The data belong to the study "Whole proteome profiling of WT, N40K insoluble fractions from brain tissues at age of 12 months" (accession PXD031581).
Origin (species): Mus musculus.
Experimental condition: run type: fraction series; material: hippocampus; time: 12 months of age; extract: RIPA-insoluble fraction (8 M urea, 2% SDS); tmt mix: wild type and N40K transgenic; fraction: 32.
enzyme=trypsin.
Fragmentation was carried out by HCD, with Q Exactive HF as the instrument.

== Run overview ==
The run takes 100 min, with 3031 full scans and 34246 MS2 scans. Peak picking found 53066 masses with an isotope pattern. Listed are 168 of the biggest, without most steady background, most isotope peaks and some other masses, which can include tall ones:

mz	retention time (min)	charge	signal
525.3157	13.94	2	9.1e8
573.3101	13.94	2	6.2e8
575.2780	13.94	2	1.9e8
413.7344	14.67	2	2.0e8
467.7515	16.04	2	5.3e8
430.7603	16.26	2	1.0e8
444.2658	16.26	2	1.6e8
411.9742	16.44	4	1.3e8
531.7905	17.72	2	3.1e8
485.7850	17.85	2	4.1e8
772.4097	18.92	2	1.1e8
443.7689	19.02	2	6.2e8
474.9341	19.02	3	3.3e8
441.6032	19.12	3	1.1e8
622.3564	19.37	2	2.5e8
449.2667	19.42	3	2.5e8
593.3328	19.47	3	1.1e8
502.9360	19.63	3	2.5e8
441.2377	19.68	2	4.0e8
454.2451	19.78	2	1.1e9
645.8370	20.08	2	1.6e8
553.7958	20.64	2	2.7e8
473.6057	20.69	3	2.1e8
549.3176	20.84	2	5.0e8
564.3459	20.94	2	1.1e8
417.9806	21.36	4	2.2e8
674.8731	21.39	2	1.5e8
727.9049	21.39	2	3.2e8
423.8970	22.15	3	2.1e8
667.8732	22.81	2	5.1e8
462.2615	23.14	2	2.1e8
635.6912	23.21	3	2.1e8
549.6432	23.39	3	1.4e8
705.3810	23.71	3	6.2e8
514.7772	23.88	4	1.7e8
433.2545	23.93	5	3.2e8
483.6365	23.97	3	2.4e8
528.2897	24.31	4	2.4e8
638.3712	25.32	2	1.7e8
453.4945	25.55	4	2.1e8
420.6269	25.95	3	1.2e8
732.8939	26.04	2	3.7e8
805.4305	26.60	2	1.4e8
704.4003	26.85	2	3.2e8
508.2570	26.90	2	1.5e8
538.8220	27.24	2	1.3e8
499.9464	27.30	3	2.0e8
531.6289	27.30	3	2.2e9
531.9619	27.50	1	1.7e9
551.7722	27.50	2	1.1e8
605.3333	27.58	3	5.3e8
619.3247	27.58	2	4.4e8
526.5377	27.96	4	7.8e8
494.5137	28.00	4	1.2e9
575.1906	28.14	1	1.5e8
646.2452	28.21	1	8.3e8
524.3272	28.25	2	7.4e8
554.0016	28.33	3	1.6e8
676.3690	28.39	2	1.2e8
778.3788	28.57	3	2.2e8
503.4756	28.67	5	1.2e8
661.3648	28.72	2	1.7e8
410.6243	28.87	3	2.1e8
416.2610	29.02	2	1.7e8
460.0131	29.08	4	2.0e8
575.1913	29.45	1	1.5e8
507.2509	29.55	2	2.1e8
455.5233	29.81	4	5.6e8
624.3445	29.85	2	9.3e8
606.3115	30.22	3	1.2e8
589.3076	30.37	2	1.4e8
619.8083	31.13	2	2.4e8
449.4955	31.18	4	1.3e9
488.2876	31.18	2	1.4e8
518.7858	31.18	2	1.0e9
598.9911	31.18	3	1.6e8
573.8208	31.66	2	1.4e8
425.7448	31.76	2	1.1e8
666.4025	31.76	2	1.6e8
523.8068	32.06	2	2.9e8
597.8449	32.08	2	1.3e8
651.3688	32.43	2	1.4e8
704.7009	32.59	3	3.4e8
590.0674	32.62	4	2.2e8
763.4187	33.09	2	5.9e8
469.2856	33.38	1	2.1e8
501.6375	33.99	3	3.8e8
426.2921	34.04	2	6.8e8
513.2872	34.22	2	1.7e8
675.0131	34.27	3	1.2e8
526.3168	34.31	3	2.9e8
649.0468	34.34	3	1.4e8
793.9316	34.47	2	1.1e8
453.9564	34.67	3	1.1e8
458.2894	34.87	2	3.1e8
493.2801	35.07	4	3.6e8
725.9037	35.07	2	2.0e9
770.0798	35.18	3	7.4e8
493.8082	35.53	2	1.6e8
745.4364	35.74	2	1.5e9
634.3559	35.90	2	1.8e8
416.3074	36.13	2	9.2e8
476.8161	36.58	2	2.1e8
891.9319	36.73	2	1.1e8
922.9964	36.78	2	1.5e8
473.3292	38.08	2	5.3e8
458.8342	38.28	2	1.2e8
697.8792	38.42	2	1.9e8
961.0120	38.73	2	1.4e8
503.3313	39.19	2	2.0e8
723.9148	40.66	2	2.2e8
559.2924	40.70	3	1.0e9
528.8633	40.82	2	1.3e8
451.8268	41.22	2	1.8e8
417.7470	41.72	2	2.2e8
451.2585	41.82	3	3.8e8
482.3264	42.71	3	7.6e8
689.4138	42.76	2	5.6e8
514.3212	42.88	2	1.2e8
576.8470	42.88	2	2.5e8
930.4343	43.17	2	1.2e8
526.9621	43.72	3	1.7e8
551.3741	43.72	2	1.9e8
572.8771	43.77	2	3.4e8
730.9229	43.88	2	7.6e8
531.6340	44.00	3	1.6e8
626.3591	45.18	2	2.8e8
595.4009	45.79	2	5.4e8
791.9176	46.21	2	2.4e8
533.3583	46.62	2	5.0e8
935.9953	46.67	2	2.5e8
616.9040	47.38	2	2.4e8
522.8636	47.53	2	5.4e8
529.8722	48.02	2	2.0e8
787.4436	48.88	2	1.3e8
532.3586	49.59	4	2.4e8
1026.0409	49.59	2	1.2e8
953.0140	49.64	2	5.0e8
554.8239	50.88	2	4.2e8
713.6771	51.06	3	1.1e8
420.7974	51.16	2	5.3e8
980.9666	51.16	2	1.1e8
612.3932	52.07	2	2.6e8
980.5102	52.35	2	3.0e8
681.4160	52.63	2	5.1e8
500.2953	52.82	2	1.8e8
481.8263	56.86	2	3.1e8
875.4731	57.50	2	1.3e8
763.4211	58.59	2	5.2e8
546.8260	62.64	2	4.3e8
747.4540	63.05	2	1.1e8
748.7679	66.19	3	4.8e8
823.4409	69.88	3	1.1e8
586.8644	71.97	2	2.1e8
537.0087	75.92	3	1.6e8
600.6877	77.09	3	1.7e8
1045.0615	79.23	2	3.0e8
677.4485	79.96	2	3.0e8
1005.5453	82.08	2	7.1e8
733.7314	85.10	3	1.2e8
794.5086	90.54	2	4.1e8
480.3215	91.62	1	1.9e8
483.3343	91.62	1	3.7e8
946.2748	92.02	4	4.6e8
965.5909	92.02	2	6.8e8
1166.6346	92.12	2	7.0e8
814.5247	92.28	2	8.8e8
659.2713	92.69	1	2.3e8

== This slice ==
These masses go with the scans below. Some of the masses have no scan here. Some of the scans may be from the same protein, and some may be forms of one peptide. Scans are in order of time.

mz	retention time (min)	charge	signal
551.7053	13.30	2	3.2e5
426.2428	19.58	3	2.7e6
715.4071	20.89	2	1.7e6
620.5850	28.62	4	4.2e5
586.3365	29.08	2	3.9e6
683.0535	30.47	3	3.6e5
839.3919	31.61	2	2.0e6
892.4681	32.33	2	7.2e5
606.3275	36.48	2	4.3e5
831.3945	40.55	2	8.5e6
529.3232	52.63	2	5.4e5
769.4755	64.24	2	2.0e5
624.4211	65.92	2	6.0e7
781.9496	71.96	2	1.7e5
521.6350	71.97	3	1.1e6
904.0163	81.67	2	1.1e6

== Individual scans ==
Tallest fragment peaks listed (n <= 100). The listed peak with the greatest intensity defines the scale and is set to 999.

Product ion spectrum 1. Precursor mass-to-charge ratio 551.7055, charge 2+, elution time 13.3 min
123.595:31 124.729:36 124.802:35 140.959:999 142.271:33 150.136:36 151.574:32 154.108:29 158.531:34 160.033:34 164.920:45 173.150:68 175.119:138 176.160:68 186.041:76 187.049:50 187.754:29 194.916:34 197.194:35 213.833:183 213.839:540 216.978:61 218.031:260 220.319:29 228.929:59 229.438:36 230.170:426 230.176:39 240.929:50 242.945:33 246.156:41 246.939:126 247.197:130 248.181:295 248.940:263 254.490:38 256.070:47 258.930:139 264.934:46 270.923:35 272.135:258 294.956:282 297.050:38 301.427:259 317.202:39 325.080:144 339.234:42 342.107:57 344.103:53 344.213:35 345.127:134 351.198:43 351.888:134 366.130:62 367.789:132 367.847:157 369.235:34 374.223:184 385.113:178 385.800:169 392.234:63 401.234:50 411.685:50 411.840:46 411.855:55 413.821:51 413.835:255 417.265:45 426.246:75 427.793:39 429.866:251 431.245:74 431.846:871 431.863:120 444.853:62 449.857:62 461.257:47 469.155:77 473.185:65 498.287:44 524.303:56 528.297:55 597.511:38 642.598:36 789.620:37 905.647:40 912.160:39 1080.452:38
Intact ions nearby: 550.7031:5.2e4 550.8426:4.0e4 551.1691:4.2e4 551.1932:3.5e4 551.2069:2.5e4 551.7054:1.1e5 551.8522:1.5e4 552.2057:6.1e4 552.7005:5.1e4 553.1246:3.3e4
What each peak is: none made
Match: no confident match

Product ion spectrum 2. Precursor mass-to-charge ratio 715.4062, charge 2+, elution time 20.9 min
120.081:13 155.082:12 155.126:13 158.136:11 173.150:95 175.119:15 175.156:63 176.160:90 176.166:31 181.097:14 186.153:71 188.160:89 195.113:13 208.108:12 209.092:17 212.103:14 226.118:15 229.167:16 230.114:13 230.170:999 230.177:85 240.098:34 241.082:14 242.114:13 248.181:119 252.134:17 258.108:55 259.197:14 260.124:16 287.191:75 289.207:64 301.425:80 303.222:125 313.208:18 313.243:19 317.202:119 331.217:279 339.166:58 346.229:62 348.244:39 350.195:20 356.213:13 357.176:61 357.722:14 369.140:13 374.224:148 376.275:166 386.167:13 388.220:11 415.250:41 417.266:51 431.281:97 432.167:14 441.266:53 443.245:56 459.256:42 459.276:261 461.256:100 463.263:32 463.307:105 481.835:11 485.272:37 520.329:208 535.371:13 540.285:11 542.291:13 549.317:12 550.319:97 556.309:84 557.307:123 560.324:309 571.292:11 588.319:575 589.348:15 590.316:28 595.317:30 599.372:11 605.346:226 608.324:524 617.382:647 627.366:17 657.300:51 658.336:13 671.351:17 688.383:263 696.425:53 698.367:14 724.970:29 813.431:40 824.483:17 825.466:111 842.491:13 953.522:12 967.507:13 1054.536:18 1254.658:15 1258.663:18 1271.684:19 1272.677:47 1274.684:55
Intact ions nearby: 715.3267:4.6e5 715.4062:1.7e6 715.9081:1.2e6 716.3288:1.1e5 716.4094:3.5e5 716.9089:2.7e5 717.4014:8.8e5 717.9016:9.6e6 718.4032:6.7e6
What each peak is: 376.275 (y(1)), 463.307 (y(2)), 520.329 (y(3)), 617.382 (y(4)), 357.722 (y(5)^2+), 842.491 (y(6)), 331.217 (b(1)), 459.276 (b(2)), 588.319 (b(3)), 813.431 (b(5)), 967.507 (b(7)), 1054.536 (b(8)), 599.372 (y(4)-18), 696.425 (y(5)-18), 824.483 (y(6)-18), 825.466 (y(6)-17), 953.522 (y(7)-18), 441.266 (b(2)-18), 571.292 (b(3)-17), 698.367 (b(4)-18), 303.222 (a(1)), 431.281 (a(2)), 560.324 (a(3)), 242.114 (int(PGS)), 252.134 (int(PPG)), 339.166 (int(PPGS)), 386.167 (int(QEQ)), 230.170 (cleaved tag)
Match: (+229.16)-TQEQPPGSK(+229.16)
Estimated probability: 0.99
From: Rho GTPase-activating protein 23 (Arhgap23, Q69ZH9)

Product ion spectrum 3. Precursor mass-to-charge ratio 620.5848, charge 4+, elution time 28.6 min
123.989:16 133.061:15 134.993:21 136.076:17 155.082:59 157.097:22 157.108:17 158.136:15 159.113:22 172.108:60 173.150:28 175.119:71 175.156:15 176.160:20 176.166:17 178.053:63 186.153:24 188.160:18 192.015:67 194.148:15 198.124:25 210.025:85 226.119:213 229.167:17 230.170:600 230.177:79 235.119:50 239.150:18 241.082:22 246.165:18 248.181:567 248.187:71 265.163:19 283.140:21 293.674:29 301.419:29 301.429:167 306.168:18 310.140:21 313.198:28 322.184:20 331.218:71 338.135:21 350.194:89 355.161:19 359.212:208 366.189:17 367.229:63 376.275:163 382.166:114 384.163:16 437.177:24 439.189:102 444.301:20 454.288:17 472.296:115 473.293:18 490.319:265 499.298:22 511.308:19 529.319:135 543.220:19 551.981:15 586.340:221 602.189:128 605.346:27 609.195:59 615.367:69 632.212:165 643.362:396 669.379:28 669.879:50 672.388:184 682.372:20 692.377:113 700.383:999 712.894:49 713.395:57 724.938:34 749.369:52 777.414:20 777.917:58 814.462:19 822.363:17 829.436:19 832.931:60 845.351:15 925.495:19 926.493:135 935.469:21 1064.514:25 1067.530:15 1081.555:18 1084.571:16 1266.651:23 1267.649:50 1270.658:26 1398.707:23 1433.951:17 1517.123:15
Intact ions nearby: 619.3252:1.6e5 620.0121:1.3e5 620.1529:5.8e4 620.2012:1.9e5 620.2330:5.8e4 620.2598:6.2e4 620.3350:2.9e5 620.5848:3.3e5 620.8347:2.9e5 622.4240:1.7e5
What each peak is: 376.275 (y(1)), 490.319 (y(2)), 605.346 (y(3)), 692.377 (y(4)), 829.436 (y(5)), 926.493 (y(6)), 669.379 (y(10)^2+), 712.894 (y(11)^2+), 777.414 (y(12)^2+), 359.212 (b(1)), 472.296 (b(2)), 529.319 (b(3)), 586.340 (b(4)), 643.362 (b(5)), 700.383 (b(6)), 925.495 (b(8)), 473.293 (y(2)-17), 832.931 (y(13)-17^2+), 454.288 (b(2)-18), 511.308 (b(3)-18), 682.372 (b(6)-18), 331.218 (a(1)), 444.301 (a(2)), 615.367 (a(5)), 672.388 (a(6)), 155.082 (int(GP)), 157.097 (int(VG)), 198.124 (int(PQ-28)), 226.119 (int(PQ)), 235.119 (int(PH)), 283.140 (int(GPQ)), 313.198 (int(GVR)), 355.161 (int(PQE)), 437.177 (int(PHSD)), 230.170 (cleaved tag), 669.879 (y(10)^2+ 13C), 713.395 (y(11)^2+ 13C), 777.917 (y(12)^2+ 13C)
Match: (+229.16)-ELGGGGPQESVGVRPHSDNK(+229.16) isolated at M+1
Estimated probability: 0.99
From: Rho GTPase-activating protein 23 (Arhgap23, Q69ZH9)

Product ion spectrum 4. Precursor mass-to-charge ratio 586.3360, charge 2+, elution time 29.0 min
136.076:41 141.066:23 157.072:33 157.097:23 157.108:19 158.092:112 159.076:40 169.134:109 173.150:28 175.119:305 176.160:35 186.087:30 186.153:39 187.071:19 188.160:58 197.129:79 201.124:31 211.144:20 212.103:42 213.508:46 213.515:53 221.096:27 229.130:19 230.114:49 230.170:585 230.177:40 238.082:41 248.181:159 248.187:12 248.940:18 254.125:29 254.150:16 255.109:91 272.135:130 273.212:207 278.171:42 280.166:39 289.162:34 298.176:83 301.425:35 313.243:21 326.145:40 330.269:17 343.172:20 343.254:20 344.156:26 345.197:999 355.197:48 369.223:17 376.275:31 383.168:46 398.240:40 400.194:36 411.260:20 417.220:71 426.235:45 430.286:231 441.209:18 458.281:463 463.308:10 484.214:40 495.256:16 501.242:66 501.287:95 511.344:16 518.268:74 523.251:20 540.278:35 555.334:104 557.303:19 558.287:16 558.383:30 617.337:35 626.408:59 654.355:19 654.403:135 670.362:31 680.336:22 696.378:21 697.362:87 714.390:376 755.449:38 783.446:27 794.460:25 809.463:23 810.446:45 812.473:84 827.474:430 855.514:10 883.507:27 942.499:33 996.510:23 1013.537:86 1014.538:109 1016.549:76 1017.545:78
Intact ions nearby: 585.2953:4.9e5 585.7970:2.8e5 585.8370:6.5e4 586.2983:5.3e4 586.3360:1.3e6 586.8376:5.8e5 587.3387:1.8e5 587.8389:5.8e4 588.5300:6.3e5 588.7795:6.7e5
What each peak is: 175.119 (y(1)), 289.162 (y(2)), 417.220 (y(4)), 518.268 (y(5)), 617.337 (y(6)), 714.390 (y(7)), 827.474 (y(8)), 345.197 (b(1)), 458.281 (b(2)), 555.334 (b(3)), 654.403 (b(4)), 755.449 (b(5)), 812.473 (b(6)), 883.507 (b(7)), 157.108 (y(1)-18), 158.092 (y(1)-17), 272.135 (y(2)-17), 343.172 (y(3)-17), 400.194 (y(4)-17), 501.242 (y(5)-17), 696.378 (y(7)-18), 697.362 (y(7)-17), 809.463 (y(8)-18), 810.446 (y(8)-17), 794.460 (b(6)-18), 430.286 (a(2)), 626.408 (a(4)), 855.514 (a(7)), 141.066 (int(TG-18)), 159.076 (int(TG)), 169.134 (int(PV-28)), 186.087 (int(AN)), 197.129 (int(PV)), 201.124 (int(VT)), 211.144 (int(IP)), 212.103 (int(TGA-18)), 230.114 (int(TGA)), 280.166 (int(PVT-18)), 298.176 (int(PVT)), 344.156 (int(TGAN)), 355.197 (int(PVTG)), 411.260 (int(IPVT)), 426.235 (int(PVTGA)), 540.278 (int(PVTGAN)), 230.170 (cleaved tag)
Match: (+229.16)-DIPVTGANR
Estimated probability: 0.99
From: Ubiquitin-protein ligase E3C (Ube3c, Q80U95)

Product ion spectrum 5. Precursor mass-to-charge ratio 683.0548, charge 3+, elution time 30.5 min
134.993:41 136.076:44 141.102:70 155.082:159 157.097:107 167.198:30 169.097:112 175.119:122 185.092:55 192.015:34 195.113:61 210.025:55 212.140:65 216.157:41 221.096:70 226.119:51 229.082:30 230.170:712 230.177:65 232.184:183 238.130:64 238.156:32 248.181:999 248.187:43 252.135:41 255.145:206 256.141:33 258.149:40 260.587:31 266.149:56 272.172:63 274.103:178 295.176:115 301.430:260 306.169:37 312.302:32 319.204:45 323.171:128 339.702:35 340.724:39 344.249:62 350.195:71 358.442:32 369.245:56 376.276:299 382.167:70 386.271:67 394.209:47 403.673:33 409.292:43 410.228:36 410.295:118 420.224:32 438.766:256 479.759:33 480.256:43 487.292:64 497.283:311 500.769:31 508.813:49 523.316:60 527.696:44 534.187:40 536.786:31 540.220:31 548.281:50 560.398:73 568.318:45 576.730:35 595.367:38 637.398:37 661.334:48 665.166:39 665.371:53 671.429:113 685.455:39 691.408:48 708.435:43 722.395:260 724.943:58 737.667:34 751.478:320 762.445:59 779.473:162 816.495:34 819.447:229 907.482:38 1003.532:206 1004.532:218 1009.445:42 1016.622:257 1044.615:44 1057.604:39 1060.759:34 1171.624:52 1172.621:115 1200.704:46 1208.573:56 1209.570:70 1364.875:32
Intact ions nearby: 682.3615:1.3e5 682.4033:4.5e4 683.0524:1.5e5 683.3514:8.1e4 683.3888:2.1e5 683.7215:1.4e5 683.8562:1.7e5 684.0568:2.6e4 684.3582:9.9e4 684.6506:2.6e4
What each peak is: 175.119 (y(1)), 272.172 (y(2)), 497.283 (y(5)), 568.318 (y(6)), 665.371 (y(7)), 722.395 (y(8)), 819.447 (y(9)), 410.228 (y(9)^2+), 1003.532 (y(11)), 1171.624 (y(13)), 386.271 (b(1)), 637.398 (b(4)), 319.204 (b(4)^2+), 708.435 (b(5)), 779.473 (b(6)), 438.766 (b(7)^2+), 487.292 (b(8)^2+), 1044.615 (b(9)), 255.145 (y(2)-17), 480.256 (y(5)-17), 523.316 (b(3)-17), 691.408 (b(5)-17), 762.445 (b(6)-17), 751.478 (a(6)), 1016.622 (a(9)), 226.119 (int(GPA)), 252.135 (int(PGP)), 266.149 (int(APP)), 323.171 (int(PGPA)), 394.209 (int(PGPAA)), 420.224 (int(PGPAP)), 230.170 (cleaved tag), 1004.532 (y(11) 13C)
Match: (+229.16)-RPGPAAPPAPSPGPAPGAPR
Estimated probability: 0.99
From: Palmitoyltransferase ZDHHC18 (Zdhhc18, Q5Y5T2)

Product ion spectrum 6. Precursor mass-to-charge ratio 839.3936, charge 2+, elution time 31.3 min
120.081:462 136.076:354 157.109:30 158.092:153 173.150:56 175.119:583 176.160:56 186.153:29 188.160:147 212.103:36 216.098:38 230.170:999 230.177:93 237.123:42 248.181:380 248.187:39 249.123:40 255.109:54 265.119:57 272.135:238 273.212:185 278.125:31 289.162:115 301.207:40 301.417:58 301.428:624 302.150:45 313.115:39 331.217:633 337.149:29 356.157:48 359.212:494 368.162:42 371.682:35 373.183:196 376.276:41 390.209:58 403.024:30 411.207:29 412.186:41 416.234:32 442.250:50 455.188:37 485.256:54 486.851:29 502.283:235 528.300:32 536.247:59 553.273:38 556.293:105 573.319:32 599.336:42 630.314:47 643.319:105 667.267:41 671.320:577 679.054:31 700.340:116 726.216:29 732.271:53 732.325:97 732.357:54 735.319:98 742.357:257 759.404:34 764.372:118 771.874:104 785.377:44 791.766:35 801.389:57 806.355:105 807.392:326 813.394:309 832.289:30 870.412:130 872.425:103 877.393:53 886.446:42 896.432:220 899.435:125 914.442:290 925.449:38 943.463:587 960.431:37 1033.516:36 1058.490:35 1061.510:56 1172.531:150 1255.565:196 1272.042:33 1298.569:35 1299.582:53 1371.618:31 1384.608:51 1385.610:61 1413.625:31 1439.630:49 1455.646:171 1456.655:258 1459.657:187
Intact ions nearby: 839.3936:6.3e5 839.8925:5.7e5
What each peak is: 175.119 (y(1)), 289.162 (y(2)), 390.209 (y(3)), 553.273 (y(4)), 700.340 (y(5)), 801.389 (y(6)), 872.425 (y(7)), 943.463 (y(8)), 1058.490 (y(9)), 1172.531 (y(10)), 359.212 (b(1)), 735.319 (b(4)), 806.355 (b(5)), 877.393 (b(6)), 157.109 (y(1)-18), 158.092 (y(1)-17), 272.135 (y(2)-17), 373.183 (y(3)-17), 536.247 (y(4)-17), 925.449 (y(8)-18), 1255.565 (y(11)-64), 442.250 (b(2)-64), 556.293 (b(3)-64), 671.320 (b(4)-64), 742.357 (b(5)-64), 813.394 (b(6)-64), 914.442 (b(7)-64), 960.431 (b(7)-18), 1061.510 (b(8)-64), 1371.618 (b(10)-18), 331.217 (a(1)), 807.392 (precursor-64^2+), 412.186 (int(TFY)), 120.081 (immonium F), 136.076 (immonium Y), 230.170 (cleaved tag)
Match: (+229.16)-EM(+15.99)NDAATFYTNR
Estimated probability: 0.99
From: Adenylyl cyclase-associated protein 2 (Cap2, Q9CYT6)

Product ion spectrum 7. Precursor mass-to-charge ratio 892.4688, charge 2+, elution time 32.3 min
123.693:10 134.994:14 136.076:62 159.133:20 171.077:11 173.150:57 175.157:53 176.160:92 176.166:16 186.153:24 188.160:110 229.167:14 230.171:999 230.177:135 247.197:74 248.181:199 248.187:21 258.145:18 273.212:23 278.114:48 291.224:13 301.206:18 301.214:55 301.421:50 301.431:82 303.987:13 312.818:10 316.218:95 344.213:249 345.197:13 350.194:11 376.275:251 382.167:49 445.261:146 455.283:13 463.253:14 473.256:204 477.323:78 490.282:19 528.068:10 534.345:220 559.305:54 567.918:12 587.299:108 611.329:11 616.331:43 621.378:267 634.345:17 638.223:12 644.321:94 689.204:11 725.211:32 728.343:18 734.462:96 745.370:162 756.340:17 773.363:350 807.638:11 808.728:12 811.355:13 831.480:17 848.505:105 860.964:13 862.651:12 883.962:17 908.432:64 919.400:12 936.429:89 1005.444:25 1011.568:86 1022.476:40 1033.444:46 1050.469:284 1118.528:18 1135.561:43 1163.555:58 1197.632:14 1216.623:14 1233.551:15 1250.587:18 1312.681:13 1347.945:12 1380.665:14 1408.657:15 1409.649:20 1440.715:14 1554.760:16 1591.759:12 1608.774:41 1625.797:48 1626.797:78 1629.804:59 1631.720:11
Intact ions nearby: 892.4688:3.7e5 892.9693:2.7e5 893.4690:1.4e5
What each peak is: 376.275 (y(1)), 477.323 (y(2)), 534.345 (y(3)), 621.378 (y(4)), 734.462 (y(5)), 848.505 (y(6)), 1011.568 (y(7)), 1197.632 (y(9)), 1440.715 (y(11)), 344.213 (b(1)), 473.256 (b(2)), 587.299 (b(3)), 644.321 (b(4)), 773.363 (b(5)), 936.429 (b(6)), 1050.469 (b(7)), 1163.555 (b(8)), 1250.587 (b(9)), 1408.657 (b(11)), 831.480 (y(6)-17), 756.340 (b(5)-17), 919.400 (b(6)-17), 1033.444 (b(7)-17), 1233.551 (b(9)-17), 316.218 (a(1)), 445.261 (a(2)), 559.305 (a(3)), 745.370 (a(5)), 908.432 (a(6)), 1022.476 (a(7)), 1135.561 (a(8)), 1380.665 (a(11)), 258.145 (int(LSG)), 278.114 (int(YN)), 136.076 (immonium Y), 230.171 (cleaved tag), 1409.649 (b(11) 13C)
Match: (+229.16)-NENGEYNLSGTK(+229.16)
Estimated probability: 0.99
From: Tyrosine-protein kinase JAK2 (Jak2, Q62120)

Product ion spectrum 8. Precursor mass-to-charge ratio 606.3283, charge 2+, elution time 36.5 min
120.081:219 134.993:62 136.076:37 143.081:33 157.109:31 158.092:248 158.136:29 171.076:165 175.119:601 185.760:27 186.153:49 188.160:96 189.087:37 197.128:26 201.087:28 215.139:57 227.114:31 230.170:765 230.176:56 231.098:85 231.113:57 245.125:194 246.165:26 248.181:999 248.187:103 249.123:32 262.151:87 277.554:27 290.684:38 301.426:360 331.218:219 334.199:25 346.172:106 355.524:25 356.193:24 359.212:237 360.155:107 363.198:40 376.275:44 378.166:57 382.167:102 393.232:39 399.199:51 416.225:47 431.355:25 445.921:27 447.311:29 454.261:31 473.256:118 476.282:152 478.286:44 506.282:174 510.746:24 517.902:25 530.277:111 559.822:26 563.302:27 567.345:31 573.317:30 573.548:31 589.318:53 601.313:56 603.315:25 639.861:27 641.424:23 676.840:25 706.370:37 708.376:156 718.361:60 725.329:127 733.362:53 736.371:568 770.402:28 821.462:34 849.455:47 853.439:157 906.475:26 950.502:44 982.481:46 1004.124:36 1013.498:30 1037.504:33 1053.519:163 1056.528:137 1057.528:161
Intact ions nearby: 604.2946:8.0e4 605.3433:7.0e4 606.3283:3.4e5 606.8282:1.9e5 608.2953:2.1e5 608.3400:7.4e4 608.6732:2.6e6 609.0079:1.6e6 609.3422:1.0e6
What each peak is: 175.119 (y(1)), 262.151 (y(2)), 363.198 (y(3)), 476.282 (y(4)), 706.370 (y(6)), 853.439 (y(7)), 359.212 (b(1)), 506.282 (b(2)), 736.371 (b(4)), 849.455 (b(5)), 950.502 (b(6)), 157.109 (y(1)-18), 158.092 (y(1)-17), 245.125 (y(2)-17), 346.172 (y(3)-17), 589.318 (b(3)-18), 718.361 (b(4)-18), 331.218 (a(1)), 478.286 (a(2)), 708.376 (a(4)), 821.462 (a(5)), 360.155 (int(FTE-18)), 378.166 (int(FTE)), 120.081 (immonium F), 230.170 (cleaved tag)
Match: (+229.16)-EFTEITSR
Estimated probability: 0.99
From: SH3 domain-containing YSC84-like protein 1 (Sh3yl1, O08641)

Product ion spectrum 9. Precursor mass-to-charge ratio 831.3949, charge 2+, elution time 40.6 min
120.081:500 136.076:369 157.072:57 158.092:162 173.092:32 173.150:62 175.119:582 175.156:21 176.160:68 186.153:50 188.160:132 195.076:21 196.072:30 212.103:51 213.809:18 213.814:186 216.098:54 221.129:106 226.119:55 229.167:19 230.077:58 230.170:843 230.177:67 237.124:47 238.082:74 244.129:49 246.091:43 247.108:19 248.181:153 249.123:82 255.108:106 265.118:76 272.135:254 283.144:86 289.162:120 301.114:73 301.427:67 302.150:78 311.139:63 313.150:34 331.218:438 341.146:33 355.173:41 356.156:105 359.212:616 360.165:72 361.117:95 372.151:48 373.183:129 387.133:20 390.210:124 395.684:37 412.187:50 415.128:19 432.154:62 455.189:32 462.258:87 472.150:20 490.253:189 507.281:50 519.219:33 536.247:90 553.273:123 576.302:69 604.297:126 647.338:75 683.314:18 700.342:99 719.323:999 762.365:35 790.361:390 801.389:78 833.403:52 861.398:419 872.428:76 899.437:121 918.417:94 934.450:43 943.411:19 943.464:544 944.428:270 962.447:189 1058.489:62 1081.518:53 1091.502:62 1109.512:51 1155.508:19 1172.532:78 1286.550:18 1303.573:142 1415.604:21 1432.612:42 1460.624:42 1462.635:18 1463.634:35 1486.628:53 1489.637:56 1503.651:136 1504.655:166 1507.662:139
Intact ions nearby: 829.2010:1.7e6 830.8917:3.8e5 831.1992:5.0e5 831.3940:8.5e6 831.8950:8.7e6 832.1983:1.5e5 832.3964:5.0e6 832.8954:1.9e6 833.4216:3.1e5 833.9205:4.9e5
Relative to scan 6, the neutral mass is about 16.00 Da lighter. Shared peaks include scan 6's y(3), y(4), y(5), y(6), y(7), y(8), y(9) and y(10). Shifted by that mass: that scan's b(4) to 719.323, b(5) to 790.361, b(6) to 861.398.
What each peak is: 175.119 (y(1)), 289.162 (y(2)), 390.210 (y(3)), 553.273 (y(4)), 700.342 (y(5)), 801.389 (y(6)), 872.428 (y(7)), 943.464 (y(8)), 1058.489 (y(9)), 1172.532 (y(10)), 1303.573 (y(11)), 359.212 (b(1)), 490.253 (b(2)), 604.297 (b(3)), 719.323 (b(4)), 790.361 (b(5)), 861.398 (b(6)), 962.447 (b(7)), 1109.512 (b(8)), 158.092 (y(1)-17), 272.135 (y(2)-17), 373.183 (y(3)-17), 536.247 (y(4)-17), 683.314 (y(5)-17), 1155.508 (y(10)-17), 1286.550 (y(11)-17), 944.428 (b(7)-18), 1091.502 (b(8)-18), 331.218 (a(1)), 462.258 (a(2)), 576.302 (a(3)), 762.365 (a(5)), 833.403 (a(6)), 934.450 (a(7)), 1081.518 (a(8)), 173.092 (int(AT)), 216.098 (int(TN)), 221.129 (int(TF-28)), 226.119 (int(AAT-18)), 230.077 (int(ND)), 237.124 (int(YT-28)), 244.129 (int(AAT)), 246.091 (int(MN)), 247.108 (int(YT-18)), 249.123 (int(TF)), 265.118 (int(YT)), 283.144 (int(FY-28)), 301.114 (int(NDA)), 311.139 (int(FY)), 361.117 (int(MND)), 372.151 (int(NDAA)), 412.187 (int(TFY)), 432.154 (int(MNDA)), 120.081 (immonium F), 136.076 (immonium Y), 230.170 (cleaved tag)
Match: (+229.16)-EMNDAATFYTNR
Estimated probability: 0.99
From: Adenylyl cyclase-associated protein 2 (Cap2, Q9CYT6)

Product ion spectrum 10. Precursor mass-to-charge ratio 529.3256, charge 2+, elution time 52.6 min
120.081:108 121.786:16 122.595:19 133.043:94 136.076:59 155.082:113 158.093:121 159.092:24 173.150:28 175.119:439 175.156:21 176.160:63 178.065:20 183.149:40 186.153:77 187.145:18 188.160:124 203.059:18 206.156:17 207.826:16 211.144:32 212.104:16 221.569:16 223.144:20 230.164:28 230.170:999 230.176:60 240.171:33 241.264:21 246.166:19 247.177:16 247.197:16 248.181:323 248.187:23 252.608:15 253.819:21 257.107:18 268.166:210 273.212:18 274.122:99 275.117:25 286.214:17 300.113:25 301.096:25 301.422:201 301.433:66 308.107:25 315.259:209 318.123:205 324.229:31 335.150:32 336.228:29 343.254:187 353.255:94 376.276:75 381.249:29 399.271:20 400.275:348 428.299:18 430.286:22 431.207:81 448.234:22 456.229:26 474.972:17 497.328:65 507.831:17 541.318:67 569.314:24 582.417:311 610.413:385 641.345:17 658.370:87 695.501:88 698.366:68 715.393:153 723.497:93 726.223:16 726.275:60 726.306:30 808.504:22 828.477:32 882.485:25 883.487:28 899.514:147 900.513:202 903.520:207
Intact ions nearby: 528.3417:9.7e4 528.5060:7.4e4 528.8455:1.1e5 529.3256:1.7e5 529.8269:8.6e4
What each peak is: 175.119 (y(1)), 335.150 (y(2)), 448.234 (y(3)), 658.370 (y(5)), 715.393 (y(6)), 343.254 (b(1)), 400.275 (b(2)), 497.328 (b(3)), 610.413 (b(4)), 723.497 (b(5)), 158.093 (y(1)-17), 318.123 (y(2)-17), 431.207 (y(3)-17), 641.345 (y(5)-17), 698.366 (y(6)-17), 315.259 (a(1)), 582.417 (a(4)), 695.501 (a(5)), 268.166 (int(GPL)), 324.229 (int(PLL)), 381.249 (int(GPLL)), 133.043 (immonium C(cam)), 230.170 (cleaved tag)
Match: (+229.16)-LGPLLC(+57.02)R
Estimated probability: 0.98
From: Contactin-associated protein-like 4 (Cntnap4, Q99P47)

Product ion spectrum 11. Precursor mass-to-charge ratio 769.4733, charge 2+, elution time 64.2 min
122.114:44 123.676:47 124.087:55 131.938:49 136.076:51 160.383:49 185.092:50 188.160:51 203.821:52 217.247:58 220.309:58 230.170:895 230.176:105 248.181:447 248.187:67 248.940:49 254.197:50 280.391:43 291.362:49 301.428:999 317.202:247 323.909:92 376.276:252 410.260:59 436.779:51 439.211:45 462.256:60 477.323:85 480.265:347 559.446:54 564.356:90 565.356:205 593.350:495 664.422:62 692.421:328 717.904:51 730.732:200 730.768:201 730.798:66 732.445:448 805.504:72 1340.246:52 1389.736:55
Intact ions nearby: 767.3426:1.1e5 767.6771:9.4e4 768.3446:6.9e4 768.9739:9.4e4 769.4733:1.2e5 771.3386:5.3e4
What each peak is: 376.276 (y(1)), 477.323 (y(2)), 564.356 (y(3)), 732.445 (y(5)), 317.202 (b(1)), 480.265 (b(2)), 593.350 (b(3)), 692.421 (b(4)), 805.504 (b(5)), 462.256 (b(2)-18), 565.356 (a(3)), 664.422 (a(4)), 136.076 (immonium Y), 230.170 (cleaved tag)
Match: (+229.16)-SYLVLPASTK(+229.16) isolated at M+1
Estimated probability: 0.99
From: Contactin-associated protein-like 4 (Cntnap4, Q99P47)

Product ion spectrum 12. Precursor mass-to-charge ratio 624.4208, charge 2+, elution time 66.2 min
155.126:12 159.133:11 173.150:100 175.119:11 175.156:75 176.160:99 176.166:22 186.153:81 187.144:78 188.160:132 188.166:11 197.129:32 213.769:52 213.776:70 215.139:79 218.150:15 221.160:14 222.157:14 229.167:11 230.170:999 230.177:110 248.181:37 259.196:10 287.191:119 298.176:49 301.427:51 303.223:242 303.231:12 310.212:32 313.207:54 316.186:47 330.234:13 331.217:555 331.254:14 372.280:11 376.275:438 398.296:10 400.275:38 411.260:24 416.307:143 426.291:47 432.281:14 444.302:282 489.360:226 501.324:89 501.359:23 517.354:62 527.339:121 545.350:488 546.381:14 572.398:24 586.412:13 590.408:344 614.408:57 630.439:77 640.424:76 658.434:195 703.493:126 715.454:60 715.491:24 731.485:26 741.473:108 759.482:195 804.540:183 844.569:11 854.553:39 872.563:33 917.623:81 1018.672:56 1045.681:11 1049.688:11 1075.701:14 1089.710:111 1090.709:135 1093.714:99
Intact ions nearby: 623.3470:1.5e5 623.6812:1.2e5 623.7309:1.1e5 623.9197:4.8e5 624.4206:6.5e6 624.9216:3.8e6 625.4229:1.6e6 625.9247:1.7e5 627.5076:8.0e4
What each peak is: 376.275 (y(1)), 489.360 (y(2)), 590.408 (y(3)), 703.493 (y(4)), 804.540 (y(5)), 917.623 (y(6)), 331.217 (b(1)), 444.302 (b(2)), 545.350 (b(3)), 658.434 (b(4)), 759.482 (b(5)), 872.563 (b(6)), 572.398 (y(3)-18), 426.291 (b(2)-18), 527.339 (b(3)-18), 640.424 (b(4)-18), 741.473 (b(5)-18), 854.553 (b(6)-18), 303.223 (a(1)), 416.307 (a(2)), 517.354 (a(3)), 630.439 (a(4)), 731.485 (a(5)), 844.569 (a(6)), 187.144 (int(IT-28)), 197.129 (int(IT-18)), 215.139 (int(IT)), 298.176 (int(TIT-18)), 316.186 (int(TIT)), 230.170 (cleaved tag)
Match: (+229.16)-TITITLK(+229.16)
Estimated probability: 0.99
From: Synaptojanin-1 (Synj1, Q8CHC4)

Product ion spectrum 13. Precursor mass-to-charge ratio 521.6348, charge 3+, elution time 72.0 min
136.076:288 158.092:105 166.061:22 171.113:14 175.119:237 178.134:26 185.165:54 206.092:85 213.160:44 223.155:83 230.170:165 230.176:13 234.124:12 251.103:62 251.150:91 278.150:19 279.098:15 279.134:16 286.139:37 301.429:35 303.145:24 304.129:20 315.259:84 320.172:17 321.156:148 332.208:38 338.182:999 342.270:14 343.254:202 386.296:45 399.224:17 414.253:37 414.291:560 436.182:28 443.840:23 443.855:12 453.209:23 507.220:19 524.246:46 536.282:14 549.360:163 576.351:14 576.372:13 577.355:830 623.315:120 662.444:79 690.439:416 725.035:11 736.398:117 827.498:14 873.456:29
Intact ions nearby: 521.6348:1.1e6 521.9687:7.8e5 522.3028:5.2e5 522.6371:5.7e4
What each peak is: 175.119 (y(1)), 338.182 (y(2)), 453.209 (y(3)), 524.246 (y(4)), 623.315 (y(5)), 736.398 (y(6)), 873.456 (y(7)), 343.254 (b(1)), 414.291 (b(2)), 577.355 (b(3)), 690.439 (b(4)), 827.498 (b(5)), 414.253 (b(5)^2+), 158.092 (y(1)-17), 320.172 (y(2)-18), 321.156 (y(2)-17), 436.182 (y(3)-17), 507.220 (y(4)-17), 315.259 (a(1)), 386.296 (a(2)), 549.360 (a(3)), 662.444 (a(4)), 171.113 (int(VA)), 185.165 (int(LV-28)), 213.160 (int(LV)), 223.155 (int(IH-28)), 251.103 (int(DY-28)), 251.150 (int(IH)), 279.098 (int(DY)), 286.139 (int(VAD)), 399.224 (int(LVAD)), 136.076 (immonium Y), 230.170 (cleaved tag)
Match: (+229.16)-IAYIHLVADYR
Estimated probability: 0.99
From: Ubiquitin-protein ligase E3C (Ube3c, Q80U95)

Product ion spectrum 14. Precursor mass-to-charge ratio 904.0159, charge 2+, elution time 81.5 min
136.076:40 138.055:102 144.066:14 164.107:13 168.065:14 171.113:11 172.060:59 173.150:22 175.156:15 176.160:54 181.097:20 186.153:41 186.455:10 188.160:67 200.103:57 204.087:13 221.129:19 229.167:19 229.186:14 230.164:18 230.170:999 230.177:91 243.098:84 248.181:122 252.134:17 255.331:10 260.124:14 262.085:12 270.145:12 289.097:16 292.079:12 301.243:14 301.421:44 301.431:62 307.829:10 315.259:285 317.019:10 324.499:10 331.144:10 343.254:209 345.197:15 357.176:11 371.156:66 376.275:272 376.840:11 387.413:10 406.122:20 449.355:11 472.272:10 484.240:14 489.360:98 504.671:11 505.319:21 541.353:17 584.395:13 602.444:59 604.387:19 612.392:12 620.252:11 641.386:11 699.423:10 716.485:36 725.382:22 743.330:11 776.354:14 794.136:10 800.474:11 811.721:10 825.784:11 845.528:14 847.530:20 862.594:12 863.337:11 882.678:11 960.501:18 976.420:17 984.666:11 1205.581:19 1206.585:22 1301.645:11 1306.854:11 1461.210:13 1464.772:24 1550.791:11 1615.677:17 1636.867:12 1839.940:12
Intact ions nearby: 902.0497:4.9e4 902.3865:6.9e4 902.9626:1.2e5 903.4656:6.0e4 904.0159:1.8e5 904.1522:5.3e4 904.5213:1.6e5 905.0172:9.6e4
What each peak is: 376.275 (y(1)), 489.360 (y(2)), 602.444 (y(3)), 716.485 (y(4)), 847.530 (y(5)), 1464.772 (y(11)), 343.254 (b(1)), 541.353 (b(3)), 612.392 (b(4)), 699.423 (b(5)), 800.474 (b(6)), 960.501 (b(7)), 1205.581 (b(9)), 1301.645 (b(10)-17), 315.259 (a(1)), 584.395 (a(4)), 252.134 (int(PTA-18)), 260.124 (int(TAS)), 270.145 (int(PTA)), 357.176 (int(PTAS)), 406.122 (int(C(+57.02)MN)), 230.170 (cleaved tag), 1206.585 (b(9) 13C)
Match: (+229.16)-LPTASTC(+57.02)MNLLK(+229.16)
Estimated probability: 0.99
From: Ubiquitin-protein ligase E3C (Ube3c, Q80U95)

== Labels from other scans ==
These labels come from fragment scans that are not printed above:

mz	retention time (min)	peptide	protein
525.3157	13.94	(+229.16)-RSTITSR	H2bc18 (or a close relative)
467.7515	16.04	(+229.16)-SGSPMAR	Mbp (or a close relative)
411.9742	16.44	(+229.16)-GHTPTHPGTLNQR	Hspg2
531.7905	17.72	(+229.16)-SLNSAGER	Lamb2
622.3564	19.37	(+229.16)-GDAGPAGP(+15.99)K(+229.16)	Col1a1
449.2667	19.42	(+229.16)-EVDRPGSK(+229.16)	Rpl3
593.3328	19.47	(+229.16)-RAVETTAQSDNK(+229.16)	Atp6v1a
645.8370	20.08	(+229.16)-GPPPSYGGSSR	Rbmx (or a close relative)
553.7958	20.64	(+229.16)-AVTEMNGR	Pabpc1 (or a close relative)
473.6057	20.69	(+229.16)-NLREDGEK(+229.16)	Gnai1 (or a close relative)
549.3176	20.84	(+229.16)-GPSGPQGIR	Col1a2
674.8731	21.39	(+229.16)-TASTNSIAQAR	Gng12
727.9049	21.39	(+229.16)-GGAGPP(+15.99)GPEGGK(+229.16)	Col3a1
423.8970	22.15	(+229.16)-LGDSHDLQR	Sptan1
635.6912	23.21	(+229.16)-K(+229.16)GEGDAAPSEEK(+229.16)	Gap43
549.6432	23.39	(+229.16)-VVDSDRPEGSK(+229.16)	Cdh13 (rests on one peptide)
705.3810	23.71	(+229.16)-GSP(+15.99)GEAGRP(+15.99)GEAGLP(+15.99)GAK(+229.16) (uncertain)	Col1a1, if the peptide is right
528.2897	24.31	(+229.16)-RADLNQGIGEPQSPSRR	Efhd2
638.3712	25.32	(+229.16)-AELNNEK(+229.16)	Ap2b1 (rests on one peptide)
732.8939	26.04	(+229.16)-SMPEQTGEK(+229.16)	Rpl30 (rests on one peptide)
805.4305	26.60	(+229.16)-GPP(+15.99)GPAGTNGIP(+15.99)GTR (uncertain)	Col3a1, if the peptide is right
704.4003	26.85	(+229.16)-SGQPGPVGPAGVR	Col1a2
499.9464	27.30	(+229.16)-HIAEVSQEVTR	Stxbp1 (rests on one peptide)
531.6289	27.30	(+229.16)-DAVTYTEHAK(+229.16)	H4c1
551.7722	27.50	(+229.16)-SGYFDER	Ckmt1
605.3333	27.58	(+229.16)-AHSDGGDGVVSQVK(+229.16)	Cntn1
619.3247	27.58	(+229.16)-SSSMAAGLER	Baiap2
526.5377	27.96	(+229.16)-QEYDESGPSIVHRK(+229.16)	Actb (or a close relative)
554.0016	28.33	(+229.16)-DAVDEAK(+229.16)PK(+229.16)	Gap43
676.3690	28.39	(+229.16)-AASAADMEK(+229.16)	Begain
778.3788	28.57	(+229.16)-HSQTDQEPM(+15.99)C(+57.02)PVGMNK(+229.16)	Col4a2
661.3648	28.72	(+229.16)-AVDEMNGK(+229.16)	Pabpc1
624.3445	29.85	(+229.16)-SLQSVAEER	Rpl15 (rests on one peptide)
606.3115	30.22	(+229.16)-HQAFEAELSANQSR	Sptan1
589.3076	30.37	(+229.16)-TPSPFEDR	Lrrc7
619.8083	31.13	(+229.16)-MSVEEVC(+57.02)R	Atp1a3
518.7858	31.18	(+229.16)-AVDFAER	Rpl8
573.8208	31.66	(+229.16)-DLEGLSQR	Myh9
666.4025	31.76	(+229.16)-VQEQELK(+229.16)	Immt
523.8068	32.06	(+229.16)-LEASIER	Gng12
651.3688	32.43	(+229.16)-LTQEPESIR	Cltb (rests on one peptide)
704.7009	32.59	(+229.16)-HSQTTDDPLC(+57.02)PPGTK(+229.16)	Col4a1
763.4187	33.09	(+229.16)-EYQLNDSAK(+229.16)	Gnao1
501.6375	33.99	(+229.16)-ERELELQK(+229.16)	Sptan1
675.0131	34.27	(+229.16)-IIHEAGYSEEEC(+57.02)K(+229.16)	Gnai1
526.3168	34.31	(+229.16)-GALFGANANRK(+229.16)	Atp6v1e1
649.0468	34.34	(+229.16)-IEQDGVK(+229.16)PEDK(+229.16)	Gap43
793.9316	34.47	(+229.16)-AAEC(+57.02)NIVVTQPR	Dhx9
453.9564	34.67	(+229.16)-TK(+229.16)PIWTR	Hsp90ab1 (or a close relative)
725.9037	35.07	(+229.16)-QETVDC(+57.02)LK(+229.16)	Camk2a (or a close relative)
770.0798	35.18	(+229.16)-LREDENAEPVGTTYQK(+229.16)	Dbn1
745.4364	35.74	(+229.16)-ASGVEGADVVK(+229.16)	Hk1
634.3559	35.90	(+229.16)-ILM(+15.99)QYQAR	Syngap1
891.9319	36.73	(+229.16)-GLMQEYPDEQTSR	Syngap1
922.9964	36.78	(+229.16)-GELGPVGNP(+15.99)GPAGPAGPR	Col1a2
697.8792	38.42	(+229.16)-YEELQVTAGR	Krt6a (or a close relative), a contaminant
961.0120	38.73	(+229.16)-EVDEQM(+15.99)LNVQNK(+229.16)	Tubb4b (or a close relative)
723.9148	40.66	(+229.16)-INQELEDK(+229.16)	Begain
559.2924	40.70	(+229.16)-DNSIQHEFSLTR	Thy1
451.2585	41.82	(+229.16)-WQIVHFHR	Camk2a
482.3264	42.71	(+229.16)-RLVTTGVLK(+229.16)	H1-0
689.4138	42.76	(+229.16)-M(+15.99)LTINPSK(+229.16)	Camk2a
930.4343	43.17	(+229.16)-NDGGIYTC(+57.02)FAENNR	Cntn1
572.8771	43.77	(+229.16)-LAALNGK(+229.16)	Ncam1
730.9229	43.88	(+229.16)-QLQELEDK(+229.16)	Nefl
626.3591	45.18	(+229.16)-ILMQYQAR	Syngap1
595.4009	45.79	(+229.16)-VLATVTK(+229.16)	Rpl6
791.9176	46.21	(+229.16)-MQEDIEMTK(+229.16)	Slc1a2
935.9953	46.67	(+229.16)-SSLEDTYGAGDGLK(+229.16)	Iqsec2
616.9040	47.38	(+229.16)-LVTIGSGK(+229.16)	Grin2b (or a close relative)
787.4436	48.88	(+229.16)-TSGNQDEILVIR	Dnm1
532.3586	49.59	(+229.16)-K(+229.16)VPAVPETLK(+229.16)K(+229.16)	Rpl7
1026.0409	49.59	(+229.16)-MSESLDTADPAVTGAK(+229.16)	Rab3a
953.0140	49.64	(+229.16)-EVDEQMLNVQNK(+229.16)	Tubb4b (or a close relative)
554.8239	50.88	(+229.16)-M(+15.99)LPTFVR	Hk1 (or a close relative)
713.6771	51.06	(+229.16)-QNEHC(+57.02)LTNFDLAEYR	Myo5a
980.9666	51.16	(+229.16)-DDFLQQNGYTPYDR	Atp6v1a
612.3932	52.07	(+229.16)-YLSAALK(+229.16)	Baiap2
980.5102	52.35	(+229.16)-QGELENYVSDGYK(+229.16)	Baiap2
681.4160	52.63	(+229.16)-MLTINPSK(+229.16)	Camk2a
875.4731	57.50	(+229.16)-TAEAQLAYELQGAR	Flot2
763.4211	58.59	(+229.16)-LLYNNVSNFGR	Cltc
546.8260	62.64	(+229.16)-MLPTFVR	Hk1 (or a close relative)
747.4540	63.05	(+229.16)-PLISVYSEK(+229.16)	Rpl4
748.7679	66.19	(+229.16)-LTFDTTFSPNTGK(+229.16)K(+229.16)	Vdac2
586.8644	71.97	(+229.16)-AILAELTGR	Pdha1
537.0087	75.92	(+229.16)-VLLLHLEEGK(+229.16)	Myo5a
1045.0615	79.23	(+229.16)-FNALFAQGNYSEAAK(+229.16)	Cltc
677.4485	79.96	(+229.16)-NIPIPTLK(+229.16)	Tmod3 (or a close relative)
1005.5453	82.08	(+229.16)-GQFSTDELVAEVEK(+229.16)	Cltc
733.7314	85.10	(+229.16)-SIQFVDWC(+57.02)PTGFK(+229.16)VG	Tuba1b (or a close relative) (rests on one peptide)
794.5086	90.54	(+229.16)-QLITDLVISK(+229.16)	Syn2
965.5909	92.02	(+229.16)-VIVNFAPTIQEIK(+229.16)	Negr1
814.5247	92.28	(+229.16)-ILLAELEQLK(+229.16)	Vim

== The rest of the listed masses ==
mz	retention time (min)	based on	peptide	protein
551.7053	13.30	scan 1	unknown	-
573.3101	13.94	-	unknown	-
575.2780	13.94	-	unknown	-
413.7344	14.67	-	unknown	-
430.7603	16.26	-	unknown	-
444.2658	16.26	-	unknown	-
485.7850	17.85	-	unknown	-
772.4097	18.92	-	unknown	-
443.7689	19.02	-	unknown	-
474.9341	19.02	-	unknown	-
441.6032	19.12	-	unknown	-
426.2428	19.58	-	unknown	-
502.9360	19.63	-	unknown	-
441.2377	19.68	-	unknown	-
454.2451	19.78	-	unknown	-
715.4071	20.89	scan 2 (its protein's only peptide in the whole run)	(+229.16)-TQEQPPGSK(+229.16)	Arhgap23 (rests on one peptide)
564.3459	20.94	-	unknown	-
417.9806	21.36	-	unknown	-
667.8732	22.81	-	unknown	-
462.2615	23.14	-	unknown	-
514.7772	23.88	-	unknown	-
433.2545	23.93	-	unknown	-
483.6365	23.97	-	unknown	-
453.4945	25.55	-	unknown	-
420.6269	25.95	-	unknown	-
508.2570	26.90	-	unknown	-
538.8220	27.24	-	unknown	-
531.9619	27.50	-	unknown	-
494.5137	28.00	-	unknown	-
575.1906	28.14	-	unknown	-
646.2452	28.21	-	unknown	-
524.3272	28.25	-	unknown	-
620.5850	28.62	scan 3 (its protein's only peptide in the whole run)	(+229.16)-ELGGGGPQESVGVRPHSDNK(+229.16) isolated at M+1	Arhgap23 (rests on one peptide)
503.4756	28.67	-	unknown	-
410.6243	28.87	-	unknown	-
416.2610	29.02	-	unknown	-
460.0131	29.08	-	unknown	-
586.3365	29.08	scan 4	(+229.16)-DIPVTGANR	Ube3c
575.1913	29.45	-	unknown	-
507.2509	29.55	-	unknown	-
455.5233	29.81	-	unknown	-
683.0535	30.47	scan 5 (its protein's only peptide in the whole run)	(+229.16)-RPGPAAPPAPSPGPAPGAPR	Zdhhc18 (rests on one peptide)
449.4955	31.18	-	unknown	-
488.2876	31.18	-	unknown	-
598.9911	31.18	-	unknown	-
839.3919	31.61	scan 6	(+229.16)-EM(+15.99)NDAATFYTNR	Cap2
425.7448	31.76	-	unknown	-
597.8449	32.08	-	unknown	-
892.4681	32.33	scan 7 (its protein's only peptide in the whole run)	(+229.16)-NENGEYNLSGTK(+229.16)	Jak2 (rests on one peptide)
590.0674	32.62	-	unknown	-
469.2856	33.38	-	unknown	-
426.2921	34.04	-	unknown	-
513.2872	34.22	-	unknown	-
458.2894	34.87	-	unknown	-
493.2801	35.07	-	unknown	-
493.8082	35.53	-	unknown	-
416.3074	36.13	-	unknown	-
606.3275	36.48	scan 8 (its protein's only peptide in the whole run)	(+229.16)-EFTEITSR	Sh3yl1 (rests on one peptide)
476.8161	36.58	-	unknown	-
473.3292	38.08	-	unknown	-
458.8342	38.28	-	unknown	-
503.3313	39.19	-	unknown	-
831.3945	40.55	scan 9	(+229.16)-EMNDAATFYTNR	Cap2
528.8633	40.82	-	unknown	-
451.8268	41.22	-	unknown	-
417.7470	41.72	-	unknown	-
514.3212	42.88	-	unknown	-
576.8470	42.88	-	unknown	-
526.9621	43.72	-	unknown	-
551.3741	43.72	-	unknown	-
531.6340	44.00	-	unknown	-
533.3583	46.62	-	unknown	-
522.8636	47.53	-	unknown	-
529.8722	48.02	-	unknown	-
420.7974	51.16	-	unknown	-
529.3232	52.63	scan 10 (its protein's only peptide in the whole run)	(+229.16)-LGPLLC(+57.02)R	Cntnap4 (rests on one peptide)
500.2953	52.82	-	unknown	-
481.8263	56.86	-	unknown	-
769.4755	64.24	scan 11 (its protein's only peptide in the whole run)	(+229.16)-SYLVLPASTK(+229.16) isolated at M+1	Cntnap4 (rests on one peptide)
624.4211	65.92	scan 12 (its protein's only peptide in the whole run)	(+229.16)-TITITLK(+229.16)	Synj1 (rests on one peptide)
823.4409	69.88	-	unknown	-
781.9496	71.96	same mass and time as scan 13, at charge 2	(+229.16)-IAYIHLVADYR	Ube3c
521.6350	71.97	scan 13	(+229.16)-IAYIHLVADYR	Ube3c
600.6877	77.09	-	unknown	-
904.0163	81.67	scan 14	(+229.16)-LPTASTC(+57.02)MNLLK(+229.16)	Ube3c
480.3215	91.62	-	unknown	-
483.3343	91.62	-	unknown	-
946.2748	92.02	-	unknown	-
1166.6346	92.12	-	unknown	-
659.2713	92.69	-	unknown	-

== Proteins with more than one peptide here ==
- Scans 2 and 3: 2 peptides of Rho GTPase-activating protein 23 (Arhgap23, Q69ZH9). These scans cover residues 864-872 and 1419-1438 of its 1483 residues.
- Scans 4, 13 and 14: 3 peptides of Ubiquitin-protein ligase E3C (Ube3c, Q80U95). These scans cover residues 908-927 and 1045-1056 of its 1083 residues.
- Scans 10 and 11: 2 peptides of Contactin-associated protein-like 4 (Cntnap4, Q99P47). These scans cover residues 381-390 and 782-788 of its 1310 residues.